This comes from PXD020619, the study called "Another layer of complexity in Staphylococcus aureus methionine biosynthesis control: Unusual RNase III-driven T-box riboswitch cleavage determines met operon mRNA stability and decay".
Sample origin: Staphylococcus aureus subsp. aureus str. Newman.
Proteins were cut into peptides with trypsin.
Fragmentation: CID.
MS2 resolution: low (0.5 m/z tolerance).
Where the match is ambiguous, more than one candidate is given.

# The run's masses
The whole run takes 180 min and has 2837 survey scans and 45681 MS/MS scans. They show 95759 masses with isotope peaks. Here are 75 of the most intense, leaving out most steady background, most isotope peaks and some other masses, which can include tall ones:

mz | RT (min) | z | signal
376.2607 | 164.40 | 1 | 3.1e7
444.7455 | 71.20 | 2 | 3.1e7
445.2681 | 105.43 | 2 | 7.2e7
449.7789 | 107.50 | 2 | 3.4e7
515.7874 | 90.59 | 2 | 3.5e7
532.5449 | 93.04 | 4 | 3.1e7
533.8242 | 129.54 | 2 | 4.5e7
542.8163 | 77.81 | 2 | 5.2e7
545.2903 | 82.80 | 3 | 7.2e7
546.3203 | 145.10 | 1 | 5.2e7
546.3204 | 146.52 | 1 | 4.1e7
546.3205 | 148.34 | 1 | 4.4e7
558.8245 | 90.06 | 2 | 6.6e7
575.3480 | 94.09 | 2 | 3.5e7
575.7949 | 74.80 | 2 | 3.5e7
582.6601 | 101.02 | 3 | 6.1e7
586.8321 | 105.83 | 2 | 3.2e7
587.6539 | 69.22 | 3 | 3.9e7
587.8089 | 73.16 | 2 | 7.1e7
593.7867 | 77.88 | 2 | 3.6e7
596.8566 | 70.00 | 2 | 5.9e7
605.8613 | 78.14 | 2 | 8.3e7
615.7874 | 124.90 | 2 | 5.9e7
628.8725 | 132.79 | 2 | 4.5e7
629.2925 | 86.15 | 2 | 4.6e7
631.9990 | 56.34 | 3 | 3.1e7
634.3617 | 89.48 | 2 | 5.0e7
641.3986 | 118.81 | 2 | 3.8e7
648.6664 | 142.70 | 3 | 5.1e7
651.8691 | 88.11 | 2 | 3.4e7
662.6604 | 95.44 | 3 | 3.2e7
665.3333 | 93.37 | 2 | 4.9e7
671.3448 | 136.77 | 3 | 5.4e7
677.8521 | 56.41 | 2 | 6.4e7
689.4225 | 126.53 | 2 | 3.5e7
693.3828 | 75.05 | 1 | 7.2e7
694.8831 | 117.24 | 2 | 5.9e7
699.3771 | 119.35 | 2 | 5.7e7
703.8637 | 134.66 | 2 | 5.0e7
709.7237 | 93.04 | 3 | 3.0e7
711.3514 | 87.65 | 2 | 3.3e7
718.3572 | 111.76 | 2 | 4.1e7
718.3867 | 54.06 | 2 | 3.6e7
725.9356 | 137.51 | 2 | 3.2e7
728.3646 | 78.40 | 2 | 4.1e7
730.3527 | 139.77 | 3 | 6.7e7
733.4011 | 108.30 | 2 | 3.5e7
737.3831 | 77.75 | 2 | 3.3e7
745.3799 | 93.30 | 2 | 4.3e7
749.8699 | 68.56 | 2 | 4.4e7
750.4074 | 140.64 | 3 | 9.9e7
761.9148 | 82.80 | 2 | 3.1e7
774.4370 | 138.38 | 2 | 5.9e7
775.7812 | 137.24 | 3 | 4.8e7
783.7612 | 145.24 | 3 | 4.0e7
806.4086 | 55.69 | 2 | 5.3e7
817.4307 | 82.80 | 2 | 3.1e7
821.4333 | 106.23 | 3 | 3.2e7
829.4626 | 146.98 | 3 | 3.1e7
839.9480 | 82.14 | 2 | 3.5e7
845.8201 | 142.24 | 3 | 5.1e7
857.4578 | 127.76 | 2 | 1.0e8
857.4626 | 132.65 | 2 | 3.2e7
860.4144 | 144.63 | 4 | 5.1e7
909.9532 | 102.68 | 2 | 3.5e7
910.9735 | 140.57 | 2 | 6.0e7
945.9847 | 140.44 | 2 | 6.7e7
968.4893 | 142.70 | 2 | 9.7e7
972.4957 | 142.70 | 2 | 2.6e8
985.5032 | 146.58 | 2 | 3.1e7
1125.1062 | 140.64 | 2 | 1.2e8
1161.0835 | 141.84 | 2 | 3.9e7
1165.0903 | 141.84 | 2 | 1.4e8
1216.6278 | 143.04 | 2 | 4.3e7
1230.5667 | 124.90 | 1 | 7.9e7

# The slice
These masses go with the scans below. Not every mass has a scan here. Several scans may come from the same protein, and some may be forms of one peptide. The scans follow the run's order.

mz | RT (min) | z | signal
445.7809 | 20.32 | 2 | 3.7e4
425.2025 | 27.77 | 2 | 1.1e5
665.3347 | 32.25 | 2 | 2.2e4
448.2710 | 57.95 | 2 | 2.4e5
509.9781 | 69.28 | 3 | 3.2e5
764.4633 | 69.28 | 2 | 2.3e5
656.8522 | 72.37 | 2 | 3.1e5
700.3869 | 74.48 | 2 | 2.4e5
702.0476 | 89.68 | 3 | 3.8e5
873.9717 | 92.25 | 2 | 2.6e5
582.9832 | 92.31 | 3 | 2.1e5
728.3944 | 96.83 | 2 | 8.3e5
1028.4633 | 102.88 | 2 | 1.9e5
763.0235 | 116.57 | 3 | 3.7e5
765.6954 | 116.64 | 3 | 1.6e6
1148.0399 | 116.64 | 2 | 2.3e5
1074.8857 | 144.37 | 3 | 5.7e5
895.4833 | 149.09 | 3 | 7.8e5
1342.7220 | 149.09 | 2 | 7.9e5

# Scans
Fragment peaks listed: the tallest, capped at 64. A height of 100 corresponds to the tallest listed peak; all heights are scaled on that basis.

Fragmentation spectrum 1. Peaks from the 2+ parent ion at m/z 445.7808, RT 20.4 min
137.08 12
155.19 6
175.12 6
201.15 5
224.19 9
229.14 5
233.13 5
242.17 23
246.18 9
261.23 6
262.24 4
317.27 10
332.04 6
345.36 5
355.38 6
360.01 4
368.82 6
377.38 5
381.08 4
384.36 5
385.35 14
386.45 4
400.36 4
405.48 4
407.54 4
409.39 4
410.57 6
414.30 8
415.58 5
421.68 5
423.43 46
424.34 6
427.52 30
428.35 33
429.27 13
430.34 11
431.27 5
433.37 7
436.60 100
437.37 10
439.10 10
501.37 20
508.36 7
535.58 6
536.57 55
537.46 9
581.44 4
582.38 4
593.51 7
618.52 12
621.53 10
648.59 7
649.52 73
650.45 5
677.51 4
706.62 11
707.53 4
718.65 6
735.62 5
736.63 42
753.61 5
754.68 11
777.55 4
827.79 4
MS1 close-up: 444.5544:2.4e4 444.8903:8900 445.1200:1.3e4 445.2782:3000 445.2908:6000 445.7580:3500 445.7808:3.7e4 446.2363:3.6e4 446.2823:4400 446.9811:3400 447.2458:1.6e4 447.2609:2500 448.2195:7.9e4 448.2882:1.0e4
Best hit: R[Label:13C(6)15N(4)]GAQILSK[Label:13C(6)15N(2)]
Estimated probability: 98%
Could also be: none
Fragment matches: y1+ 155.19, b2+ 224.19, y2+ 242.17, y3+ 355.38, b4-H2O+ 405.48, b4+ 423.43, b4+ isotope 424.34, p-H2O++ 436.60, b5+ 536.57, b5+ isotope 537.46, a6+ 621.53, b6+ 649.52, y7-H2O+ 706.62, b7-H2O+ 718.65, b7+ 736.63

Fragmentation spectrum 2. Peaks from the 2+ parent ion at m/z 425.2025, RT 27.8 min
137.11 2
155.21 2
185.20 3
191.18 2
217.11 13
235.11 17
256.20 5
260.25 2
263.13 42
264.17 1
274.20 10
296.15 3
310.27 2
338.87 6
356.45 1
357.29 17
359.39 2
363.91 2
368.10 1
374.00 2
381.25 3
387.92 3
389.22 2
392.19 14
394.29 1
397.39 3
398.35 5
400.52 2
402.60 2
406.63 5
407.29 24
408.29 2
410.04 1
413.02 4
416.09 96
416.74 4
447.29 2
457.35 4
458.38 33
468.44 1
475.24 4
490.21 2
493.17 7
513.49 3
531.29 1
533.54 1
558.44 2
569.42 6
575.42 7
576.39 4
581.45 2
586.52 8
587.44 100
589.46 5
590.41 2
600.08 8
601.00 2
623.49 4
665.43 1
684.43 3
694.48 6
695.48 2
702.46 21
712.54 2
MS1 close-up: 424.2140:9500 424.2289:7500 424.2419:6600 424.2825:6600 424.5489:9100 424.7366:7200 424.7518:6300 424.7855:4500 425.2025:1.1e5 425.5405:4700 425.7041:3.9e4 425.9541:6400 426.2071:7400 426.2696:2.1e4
Best hit: FDETTAR[Label:13C(6)15N(4)]
Estimated probability: 99%
Could also be: none
Fragment matches: y1+ 185.20, a2+ 235.11, y2+ 256.20, b2+ 263.13, y3+ 357.29, b3+ 392.19, p-H2O++ 416.09, y4+ 458.38, b4-H2O+ 475.24, b4+ 493.17, y5-H2O+ 569.42, y5+ 587.44, y6-H2O+ 684.43, y6+ 702.46

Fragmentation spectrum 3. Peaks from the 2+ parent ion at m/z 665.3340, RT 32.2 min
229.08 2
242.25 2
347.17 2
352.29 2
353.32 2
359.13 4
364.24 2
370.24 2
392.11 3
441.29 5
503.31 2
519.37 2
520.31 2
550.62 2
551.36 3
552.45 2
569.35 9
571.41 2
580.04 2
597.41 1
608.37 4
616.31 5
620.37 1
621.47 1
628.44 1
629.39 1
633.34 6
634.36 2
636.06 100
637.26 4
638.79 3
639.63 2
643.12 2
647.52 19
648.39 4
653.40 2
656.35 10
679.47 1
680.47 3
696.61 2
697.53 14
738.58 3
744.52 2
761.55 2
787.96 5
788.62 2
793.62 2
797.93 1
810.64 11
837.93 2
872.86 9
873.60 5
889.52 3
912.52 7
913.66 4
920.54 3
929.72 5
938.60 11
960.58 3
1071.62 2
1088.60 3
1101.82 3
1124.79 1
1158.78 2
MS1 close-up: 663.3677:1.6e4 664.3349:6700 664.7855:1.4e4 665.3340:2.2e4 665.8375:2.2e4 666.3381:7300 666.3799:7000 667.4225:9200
Best hit: NGGYQIQQAQSK[Label:13C(6)15N(2)]
Estimated probability: 99%
Could also be: none
Fragment matches: y2+ 242.25, y3+ 370.24, b4+ 392.11, y4+ 441.29, b5+ 520.31, y5+ 569.35, y11++ 608.37, b6-NH3+ 616.31, b6+ 633.34, b6+ isotope 634.36, p-H2O++ 656.35, y6-NH3+ 680.47, y6+ 697.53, b7-NH3+ 744.52, y7+ 810.64, b8+ 889.52, y8-H2O+ 920.54, y8+ 938.60, b9+ 960.58, b10+ 1088.60

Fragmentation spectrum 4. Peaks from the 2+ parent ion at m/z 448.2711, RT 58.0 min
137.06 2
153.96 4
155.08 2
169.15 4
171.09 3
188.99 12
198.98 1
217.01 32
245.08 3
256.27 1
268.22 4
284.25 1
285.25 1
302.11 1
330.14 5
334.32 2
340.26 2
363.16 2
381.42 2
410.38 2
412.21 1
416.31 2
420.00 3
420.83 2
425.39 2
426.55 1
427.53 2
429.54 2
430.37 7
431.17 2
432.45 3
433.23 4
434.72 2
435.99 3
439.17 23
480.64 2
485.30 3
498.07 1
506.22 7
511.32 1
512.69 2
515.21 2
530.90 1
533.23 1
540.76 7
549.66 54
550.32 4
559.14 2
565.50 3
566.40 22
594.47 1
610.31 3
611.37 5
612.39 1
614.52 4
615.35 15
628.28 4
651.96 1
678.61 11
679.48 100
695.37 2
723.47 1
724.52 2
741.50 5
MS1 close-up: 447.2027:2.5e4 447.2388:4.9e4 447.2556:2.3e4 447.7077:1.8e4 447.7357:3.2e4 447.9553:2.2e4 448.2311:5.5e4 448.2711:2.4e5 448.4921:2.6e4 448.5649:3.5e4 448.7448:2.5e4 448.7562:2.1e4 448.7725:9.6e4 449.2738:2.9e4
Best hit: SEINAIIK[Label:13C(6)15N(2)]
Estimated probability: 99%
Could also be: none
Fragment matches: y1-H2O+ 137.06, a2+ 188.99, b2+ 217.01, y2+ 268.22, b3+ 330.14, y3+ 381.42, p-H2O++ 439.17, y5+ 566.40, b6-H2O+ 610.31, b6-NH3+ 611.37, b6-NH3+ isotope 612.39, b6+ 628.28, y6+ 679.48, b7+ 741.50

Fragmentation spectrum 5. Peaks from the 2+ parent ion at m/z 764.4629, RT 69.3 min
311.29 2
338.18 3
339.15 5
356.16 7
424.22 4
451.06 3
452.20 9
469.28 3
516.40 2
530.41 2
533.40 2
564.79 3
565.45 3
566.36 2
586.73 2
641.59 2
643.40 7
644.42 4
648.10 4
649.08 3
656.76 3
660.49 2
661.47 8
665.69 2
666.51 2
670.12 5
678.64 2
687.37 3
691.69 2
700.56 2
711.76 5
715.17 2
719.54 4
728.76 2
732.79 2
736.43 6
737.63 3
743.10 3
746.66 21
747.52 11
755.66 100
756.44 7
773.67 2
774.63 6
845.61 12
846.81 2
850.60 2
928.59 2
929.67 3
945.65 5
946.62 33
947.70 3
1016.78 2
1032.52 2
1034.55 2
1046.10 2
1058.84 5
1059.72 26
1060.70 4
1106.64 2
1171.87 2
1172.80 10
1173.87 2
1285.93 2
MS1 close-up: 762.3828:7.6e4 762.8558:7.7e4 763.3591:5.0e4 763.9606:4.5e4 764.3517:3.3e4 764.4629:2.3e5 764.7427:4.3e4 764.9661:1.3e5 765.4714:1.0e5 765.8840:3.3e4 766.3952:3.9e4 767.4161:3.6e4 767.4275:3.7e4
Best hit: QNLIITAIQQNK[Label:13C(6)15N(2)]K[Label:13C(6)15N(2)]
Estimated probability: 99%
Could also be: none
Fragment matches: b3-H2O+ 338.18, b3-NH3+ 339.15, b3+ 356.16, b4-NH3+ 452.20, b4+ 469.28, y4-NH3+ 516.40, y9++ 530.41, y4+ 533.40, b5-NH3+ 565.45, y5+ 661.47, y12++ 700.56, b7-H2O+ 736.43, p-H2O++ 755.66, y6+ 774.63, y7+ 845.61, b8-NH3+ 850.60, y8-H2O+ 928.59, y8-NH3+ 929.67, y8+ 946.62, y8+ isotope 947.70, y9+ 1059.72, y9+ isotope 1060.70, b10-NH3+ 1106.64, y10+ 1172.80, y10+ isotope 1173.87, y11+ 1285.93

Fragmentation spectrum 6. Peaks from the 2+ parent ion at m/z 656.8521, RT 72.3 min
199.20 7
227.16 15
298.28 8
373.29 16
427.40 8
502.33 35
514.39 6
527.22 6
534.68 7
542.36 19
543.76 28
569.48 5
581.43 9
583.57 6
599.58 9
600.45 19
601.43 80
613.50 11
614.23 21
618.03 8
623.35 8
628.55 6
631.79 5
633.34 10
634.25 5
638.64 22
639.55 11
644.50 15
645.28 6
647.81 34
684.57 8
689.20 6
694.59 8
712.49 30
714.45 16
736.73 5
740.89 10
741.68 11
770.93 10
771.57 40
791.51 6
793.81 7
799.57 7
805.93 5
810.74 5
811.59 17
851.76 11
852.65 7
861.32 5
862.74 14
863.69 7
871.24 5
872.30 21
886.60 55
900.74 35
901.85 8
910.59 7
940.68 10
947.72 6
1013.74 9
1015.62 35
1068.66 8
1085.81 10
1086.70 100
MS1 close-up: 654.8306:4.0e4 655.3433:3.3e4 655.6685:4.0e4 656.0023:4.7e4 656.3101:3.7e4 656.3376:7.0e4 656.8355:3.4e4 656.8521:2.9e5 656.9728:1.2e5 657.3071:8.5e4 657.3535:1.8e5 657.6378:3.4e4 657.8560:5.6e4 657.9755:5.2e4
Best hit: LLAEDGIVESTR[Label:13C(6)15N(4)]
Estimated probability: 99%
Could also be: none
Fragment matches: a2+ 199.20, b2+ 227.16, b3+ 298.28, y3+ 373.29, b4+ 427.40, y4+ 502.33, a5+ 514.39, b5+ 542.36, b6-H2O+ 581.43, y11++ 600.45, y5+ 601.43, p-H2O++ 647.81, b7+ 712.49, y6+ 714.45, y7+ 771.57, b8+ 811.59, y8+ 886.60, b9+ 940.68, y9+ 1015.62, y10-H2O+ 1068.66, y10+ 1086.70

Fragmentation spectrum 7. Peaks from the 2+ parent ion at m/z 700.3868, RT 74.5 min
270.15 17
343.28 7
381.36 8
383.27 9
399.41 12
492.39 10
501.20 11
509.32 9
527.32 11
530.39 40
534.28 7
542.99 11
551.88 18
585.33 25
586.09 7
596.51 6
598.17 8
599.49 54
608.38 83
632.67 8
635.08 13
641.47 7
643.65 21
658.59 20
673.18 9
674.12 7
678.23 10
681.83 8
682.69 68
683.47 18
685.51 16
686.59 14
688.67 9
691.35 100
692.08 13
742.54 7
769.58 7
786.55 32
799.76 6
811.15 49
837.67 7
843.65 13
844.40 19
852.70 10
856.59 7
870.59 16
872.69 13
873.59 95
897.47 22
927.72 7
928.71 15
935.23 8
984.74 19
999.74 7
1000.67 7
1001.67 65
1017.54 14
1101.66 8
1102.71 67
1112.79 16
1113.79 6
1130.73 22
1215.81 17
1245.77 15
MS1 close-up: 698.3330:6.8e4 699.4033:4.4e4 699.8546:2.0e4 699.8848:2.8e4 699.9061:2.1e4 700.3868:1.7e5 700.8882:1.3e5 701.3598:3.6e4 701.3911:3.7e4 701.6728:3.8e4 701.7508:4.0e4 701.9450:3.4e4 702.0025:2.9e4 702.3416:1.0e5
Best hit: LALTQSQQFIDK[Label:13C(6)15N(2)]
Estimated probability: 99%
Could also be: none
Fragment matches: y2+ 270.15, b4-H2O+ 381.36, y3+ 383.27, b4+ 399.41, y8-H2O++ 492.39, b5+ 527.32, y4+ 530.39, y9++ 551.88, b6-H2O+ 596.51, y10-H2O++ 599.49, y10++ 608.38, y11-H2O++ 635.08, y5-NH3+ 641.47, y5+ 658.59, p-H2O++ 691.35, b7+ 742.54, y6-NH3+ 769.58, y6+ 786.55, y7-NH3+ 856.59, b8+ 870.59, y7+ 873.59, b9-H2O+ 999.74, b9-NH3+ 1000.67, y8+ 1001.67, b9+ 1017.54, y9+ 1102.71, b10-H2O+ 1112.79, b10+ 1130.73, y10+ 1215.81, b11+ 1245.77

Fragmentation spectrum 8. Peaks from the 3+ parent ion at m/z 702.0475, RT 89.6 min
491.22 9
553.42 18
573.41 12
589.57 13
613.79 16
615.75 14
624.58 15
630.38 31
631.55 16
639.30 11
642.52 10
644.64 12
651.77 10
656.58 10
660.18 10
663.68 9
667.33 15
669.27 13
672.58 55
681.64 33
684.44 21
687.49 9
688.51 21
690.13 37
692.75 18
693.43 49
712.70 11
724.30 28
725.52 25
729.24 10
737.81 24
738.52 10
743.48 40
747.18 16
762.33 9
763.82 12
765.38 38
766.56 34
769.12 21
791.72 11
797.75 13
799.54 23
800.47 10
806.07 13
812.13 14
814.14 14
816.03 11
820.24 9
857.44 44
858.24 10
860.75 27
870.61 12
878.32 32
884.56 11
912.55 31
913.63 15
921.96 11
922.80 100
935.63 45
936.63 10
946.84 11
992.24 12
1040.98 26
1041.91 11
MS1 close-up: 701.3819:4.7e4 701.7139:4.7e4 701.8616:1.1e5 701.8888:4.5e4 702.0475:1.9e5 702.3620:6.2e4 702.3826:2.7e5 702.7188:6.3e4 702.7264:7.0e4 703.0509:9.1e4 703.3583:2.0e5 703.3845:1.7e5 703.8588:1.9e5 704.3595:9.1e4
Best hit: THTPLSQLPEGSIIGTSSLR[Label:13C(6)15N(4)]
Estimated probability: 75%
Could also be: none
Fragment matches: y5+ 573.41, y12++ 613.79, y6+ 630.38, y6+ isotope 631.55, b13-H2O++ 672.58, b13++ 681.64, y7+ 743.48, b7+ 765.38, b17++ 860.75, b8+ 878.32

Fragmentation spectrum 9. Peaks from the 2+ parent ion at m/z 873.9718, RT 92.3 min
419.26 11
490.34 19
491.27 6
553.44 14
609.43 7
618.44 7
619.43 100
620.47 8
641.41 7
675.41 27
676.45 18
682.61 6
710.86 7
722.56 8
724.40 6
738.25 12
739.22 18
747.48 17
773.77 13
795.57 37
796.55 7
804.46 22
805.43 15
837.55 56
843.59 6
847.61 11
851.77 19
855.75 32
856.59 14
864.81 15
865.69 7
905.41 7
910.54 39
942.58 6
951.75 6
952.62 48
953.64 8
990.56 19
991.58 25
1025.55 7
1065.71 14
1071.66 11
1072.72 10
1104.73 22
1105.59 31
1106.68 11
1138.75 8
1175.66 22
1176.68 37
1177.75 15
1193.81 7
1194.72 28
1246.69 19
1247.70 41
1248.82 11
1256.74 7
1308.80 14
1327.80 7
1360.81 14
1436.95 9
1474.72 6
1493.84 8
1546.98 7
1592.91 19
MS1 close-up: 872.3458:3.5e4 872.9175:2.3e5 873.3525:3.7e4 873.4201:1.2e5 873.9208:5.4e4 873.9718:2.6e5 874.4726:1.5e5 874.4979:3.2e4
Best hit: TILR[Label:13C(6)15N(4)]DIDDLENQGVK[Label:13C(6)15N(2)]
Estimated probability: 99%
Could also be: none
Fragment matches: y5+ 553.44, b5+ 609.43, y11-H2O++ 618.44, y6+ 682.61, b6+ 722.56, b13++ 747.48, y7+ 795.57, y7+ isotope 796.55, b7+ 837.55, y8+ 910.54, b8+ 952.62, b8+ isotope 953.64, y9+ 1025.55, b9+ 1065.71, y10+ 1138.75, b10-H2O+ 1176.68, b10-H2O+ isotope 1177.75, b10+ 1194.72, b11+ 1308.80, b12+ 1436.95, b13+ 1493.84, b14+ 1592.91

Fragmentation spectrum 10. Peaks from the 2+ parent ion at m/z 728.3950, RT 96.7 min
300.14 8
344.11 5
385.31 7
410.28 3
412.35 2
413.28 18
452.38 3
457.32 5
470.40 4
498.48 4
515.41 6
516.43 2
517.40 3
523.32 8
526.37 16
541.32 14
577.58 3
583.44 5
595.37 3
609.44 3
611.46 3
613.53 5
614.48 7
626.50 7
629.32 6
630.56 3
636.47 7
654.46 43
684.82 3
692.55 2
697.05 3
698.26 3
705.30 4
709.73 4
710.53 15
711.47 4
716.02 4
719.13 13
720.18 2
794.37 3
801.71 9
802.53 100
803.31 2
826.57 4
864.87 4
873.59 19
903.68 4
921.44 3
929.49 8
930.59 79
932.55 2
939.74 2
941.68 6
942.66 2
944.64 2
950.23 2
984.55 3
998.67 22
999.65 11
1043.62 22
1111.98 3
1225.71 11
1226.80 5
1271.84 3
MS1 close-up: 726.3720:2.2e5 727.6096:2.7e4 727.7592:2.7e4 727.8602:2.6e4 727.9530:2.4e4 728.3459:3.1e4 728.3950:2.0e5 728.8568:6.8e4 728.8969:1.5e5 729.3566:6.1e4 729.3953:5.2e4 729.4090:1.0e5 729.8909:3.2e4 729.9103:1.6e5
Best hit: AIDIIGAPSTFGQR[Label:13C(6)15N(4)]
Estimated probability: 99%
Could also be: none
Fragment matches: b3+ 300.14, a4+ 385.31, b4+ 413.28, a5+ 498.48, y4+ 517.40, b5+ 526.37, b6+ 583.44, a7+ 626.50, b7+ 654.46, y6+ 705.30, p-H2O++ 719.13, y7+ 802.53, y8+ 873.59, y9+ 930.59, y10+ 1043.62

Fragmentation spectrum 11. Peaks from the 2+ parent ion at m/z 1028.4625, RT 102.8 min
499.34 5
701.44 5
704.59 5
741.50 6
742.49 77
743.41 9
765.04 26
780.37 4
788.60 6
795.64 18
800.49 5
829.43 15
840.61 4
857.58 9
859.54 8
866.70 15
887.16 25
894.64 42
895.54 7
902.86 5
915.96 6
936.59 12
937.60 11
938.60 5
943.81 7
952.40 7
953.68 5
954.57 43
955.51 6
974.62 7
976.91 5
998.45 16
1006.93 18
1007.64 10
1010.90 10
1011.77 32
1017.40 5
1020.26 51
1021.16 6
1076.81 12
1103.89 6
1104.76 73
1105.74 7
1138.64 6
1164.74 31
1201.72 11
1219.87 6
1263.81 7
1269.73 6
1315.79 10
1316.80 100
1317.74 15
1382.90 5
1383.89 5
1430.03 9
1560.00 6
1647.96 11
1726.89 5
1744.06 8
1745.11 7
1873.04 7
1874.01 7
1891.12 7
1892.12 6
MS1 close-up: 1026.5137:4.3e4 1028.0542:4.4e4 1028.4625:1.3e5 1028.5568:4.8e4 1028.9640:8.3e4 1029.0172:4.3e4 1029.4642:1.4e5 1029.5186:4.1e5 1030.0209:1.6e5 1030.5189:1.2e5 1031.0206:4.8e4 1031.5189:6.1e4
Best hit: unidentified

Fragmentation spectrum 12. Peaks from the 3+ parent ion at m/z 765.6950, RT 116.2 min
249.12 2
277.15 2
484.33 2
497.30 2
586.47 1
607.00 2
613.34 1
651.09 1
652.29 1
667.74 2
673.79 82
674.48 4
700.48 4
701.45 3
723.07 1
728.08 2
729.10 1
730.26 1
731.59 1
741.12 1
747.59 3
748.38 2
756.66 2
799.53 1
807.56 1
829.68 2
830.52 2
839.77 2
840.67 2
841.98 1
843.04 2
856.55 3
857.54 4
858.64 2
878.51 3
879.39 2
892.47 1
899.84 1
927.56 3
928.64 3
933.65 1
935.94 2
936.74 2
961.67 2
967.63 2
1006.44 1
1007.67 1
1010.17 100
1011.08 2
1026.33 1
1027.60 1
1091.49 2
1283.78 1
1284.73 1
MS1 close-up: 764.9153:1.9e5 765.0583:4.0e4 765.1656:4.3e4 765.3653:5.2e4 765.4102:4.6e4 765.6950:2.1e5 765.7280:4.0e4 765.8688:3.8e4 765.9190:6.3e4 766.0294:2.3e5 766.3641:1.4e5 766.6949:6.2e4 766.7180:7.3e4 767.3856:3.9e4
Best hit: LYPELPHSDYIC[Carbamidomethyl]FYPMNK[Label:13C(6)15N(2)]
Estimated probability: 90%
Could also be: none
Fragment matches: y16+++ 673.79, y17+++ 728.08, y13++ 840.67, y7+ 967.63, y16++ 1010.17

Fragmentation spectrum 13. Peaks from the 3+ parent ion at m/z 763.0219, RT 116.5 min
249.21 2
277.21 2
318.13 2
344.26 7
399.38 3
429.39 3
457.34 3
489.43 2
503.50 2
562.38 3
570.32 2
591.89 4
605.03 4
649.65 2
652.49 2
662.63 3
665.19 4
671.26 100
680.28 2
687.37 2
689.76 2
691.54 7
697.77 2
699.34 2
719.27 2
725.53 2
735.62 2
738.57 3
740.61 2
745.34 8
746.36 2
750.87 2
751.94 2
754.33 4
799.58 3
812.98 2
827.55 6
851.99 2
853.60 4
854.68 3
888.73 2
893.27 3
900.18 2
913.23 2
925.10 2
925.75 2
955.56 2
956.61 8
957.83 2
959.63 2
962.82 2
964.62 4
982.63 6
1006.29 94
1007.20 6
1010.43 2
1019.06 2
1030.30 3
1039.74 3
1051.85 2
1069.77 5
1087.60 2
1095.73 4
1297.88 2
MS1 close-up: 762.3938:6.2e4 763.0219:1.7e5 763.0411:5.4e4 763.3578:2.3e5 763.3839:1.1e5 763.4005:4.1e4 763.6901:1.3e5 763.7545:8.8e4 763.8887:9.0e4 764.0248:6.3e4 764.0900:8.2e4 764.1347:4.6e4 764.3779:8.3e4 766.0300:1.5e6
Best hit: LYPELPHSDYIC[Carbamidomethyl]FYPMNK
Estimated probability: 98%
Could also be: none
Fragment matches: a2+ 249.21, b2+ 277.21, y4+ 489.43, y5+ 652.49, y16+++ 671.26, b12++ 745.34, y6+ 799.58, y16++ 1006.29

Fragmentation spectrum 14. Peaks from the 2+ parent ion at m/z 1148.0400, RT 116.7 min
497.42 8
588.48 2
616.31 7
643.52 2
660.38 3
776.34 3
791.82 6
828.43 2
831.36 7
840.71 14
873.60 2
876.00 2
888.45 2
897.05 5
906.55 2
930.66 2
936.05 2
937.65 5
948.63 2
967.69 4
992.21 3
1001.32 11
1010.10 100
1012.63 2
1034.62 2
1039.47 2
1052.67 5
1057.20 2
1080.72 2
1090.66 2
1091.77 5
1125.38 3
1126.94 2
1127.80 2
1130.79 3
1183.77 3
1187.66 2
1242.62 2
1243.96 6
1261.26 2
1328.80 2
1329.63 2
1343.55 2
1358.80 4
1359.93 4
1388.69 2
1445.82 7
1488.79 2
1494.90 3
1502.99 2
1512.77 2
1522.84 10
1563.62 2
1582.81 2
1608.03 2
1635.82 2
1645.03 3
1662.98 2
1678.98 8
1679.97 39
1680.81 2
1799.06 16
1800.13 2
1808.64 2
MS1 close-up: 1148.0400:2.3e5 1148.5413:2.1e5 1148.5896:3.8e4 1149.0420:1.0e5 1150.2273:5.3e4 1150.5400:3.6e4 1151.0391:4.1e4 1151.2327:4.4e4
The same neutral mass as scan 12, in a different charge state and at about the same time. Shared peaks include scan 12's y7+, y13++ and y16++.
Best hit: LYPELPHSDYIC[Carbamidomethyl]FYPMNK[Label:13C(6)15N(2)]
Estimated probability: 99%
Could also be: none
Fragment matches: y4+ 497.42, a5+ 588.48, y5-NH3+ 643.52, y5+ 660.38, y13++ 840.71, y14++ 897.05, b8+ 937.65, y7+ 967.69, y16-H2O++ 1001.32, y16++ 1010.10, b9-H2O+ 1034.62, b9+ 1052.67, y8+ 1080.72, y17++ 1091.77, b11+ 1328.80, b11+ isotope 1329.63, y10+ 1358.80, y11+ 1445.82, b12+ 1488.79, y12+ 1582.81, y13-NH3+ 1662.98, y13+ 1679.97, y13+ isotope 1680.81, b14+ 1799.06, b14+ isotope 1800.13

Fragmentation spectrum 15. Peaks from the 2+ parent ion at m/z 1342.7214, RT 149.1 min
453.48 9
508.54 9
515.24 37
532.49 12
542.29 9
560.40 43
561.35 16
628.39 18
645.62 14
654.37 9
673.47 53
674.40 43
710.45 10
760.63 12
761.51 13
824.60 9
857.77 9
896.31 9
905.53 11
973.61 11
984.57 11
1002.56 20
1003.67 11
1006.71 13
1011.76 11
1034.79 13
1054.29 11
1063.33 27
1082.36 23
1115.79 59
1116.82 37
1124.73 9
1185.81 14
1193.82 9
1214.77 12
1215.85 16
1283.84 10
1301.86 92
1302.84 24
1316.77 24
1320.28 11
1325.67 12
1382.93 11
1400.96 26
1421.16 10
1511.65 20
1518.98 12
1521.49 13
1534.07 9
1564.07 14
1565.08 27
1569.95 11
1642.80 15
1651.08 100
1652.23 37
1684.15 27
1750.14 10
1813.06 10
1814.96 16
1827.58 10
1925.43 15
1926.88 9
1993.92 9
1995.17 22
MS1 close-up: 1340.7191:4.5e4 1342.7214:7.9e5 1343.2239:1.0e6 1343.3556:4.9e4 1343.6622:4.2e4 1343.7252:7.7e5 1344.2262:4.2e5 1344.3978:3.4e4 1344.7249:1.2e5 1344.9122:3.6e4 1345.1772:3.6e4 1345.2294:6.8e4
Best hit: IADFLIPTYSYVSVIELSNYLAGK[Label:13C(6)15N(2)]
Estimated probability: 90%
Could also be: none
Fragment matches: a5+ 532.49, b5+ 560.40, b5+ isotope 561.35, y6+ or b6+ 673.47, y7+ 760.63, y9-H2O+ 984.57, y9+ 1002.56, y9+ isotope 1003.67, a9+ or y18++ 1006.71, b9+ 1034.79, y19-H2O++ 1054.29, y19++ 1063.33, y10+ 1115.79, y10+ isotope 1116.82, y11+ 1214.77, y12-H2O+ 1283.84, y12+ 1301.86, y12+ isotope 1302.84, y13-H2O+ 1382.93, y13+ 1400.96, y14+ 1564.07, b14+ 1569.95, y15+ 1651.08, y15+ isotope 1652.23, y18-NH3+ 1995.17

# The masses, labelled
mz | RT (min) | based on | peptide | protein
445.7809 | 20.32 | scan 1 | R[Label:13C(6)15N(4)]GAQILSK[Label:13C(6)15N(2)] | hemC
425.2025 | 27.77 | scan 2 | FDETTAR[Label:13C(6)15N(4)] | chdC
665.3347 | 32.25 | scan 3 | NGGYQIQQAQSK[Label:13C(6)15N(2)] | DeoR family regulatory protein (A0A0H3KA23)
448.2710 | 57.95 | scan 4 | SEINAIIK[Label:13C(6)15N(2)] | DeoR family regulatory protein (A0A0H3KA23)
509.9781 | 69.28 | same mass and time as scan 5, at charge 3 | QNLIITAIQQNK[Label:13C(6)15N(2)]K[Label:13C(6)15N(2)] | DeoR family regulatory protein (A0A0H3KA23)
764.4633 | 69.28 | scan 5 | QNLIITAIQQNK[Label:13C(6)15N(2)]K[Label:13C(6)15N(2)] | DeoR family regulatory protein (A0A0H3KA23)
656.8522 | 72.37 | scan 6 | LLAEDGIVESTR[Label:13C(6)15N(4)] | Uncharacterized protein (A0A0H3K5L3)
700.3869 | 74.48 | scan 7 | LALTQSQQFIDK[Label:13C(6)15N(2)] | hemC
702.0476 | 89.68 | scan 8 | THTPLSQLPEGSIIGTSSLR[Label:13C(6)15N(4)] (uncertain) | hemC, if the peptide is right
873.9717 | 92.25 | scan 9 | TILR[Label:13C(6)15N(4)]DIDDLENQGVK[Label:13C(6)15N(2)] | DeoR family regulatory protein (A0A0H3KA23)
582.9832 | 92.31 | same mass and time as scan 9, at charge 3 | TILR[Label:13C(6)15N(4)]DIDDLENQGVK[Label:13C(6)15N(2)] | DeoR family regulatory protein (A0A0H3KA23)
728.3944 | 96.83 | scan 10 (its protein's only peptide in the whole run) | AIDIIGAPSTFGQR[Label:13C(6)15N(4)] | arg (rests on one peptide)
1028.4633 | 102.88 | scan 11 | unknown | -
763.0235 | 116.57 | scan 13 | LYPELPHSDYIC[Carbamidomethyl]FYPMNK | chdC
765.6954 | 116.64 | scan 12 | LYPELPHSDYIC[Carbamidomethyl]FYPMNK[Label:13C(6)15N(2)] | chdC
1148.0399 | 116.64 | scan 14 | LYPELPHSDYIC[Carbamidomethyl]FYPMNK[Label:13C(6)15N(2)] | chdC
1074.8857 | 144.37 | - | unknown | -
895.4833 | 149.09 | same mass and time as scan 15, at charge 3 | IADFLIPTYSYVSVIELSNYLAGK[Label:13C(6)15N(2)] | chdC
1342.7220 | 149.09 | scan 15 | IADFLIPTYSYVSVIELSNYLAGK[Label:13C(6)15N(2)] | chdC

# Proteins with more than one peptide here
- Scans 1 and 7: 2 peptides of Porphobilinogen deaminase (hemC, A6QHK4). These scans cover residues 13-24 and 130-137 of its 308 residues. Scan 8 may belong here too.
- Scans 2, 12, 13, 14 and 15: 3 peptides of Coproheme decarboxylase (chdC, A6QEP0). These scans cover residues 94-117, 132-149 and 219-225 of its 250 residues.
- Scans 3, 4, 5 and 9: 4 peptides of DeoR family regulatory protein (NWMN_2213, A0A0H3KA23). These scans cover residues 7-19, 35-49, 57-68 and 98-105 of its 230 residues.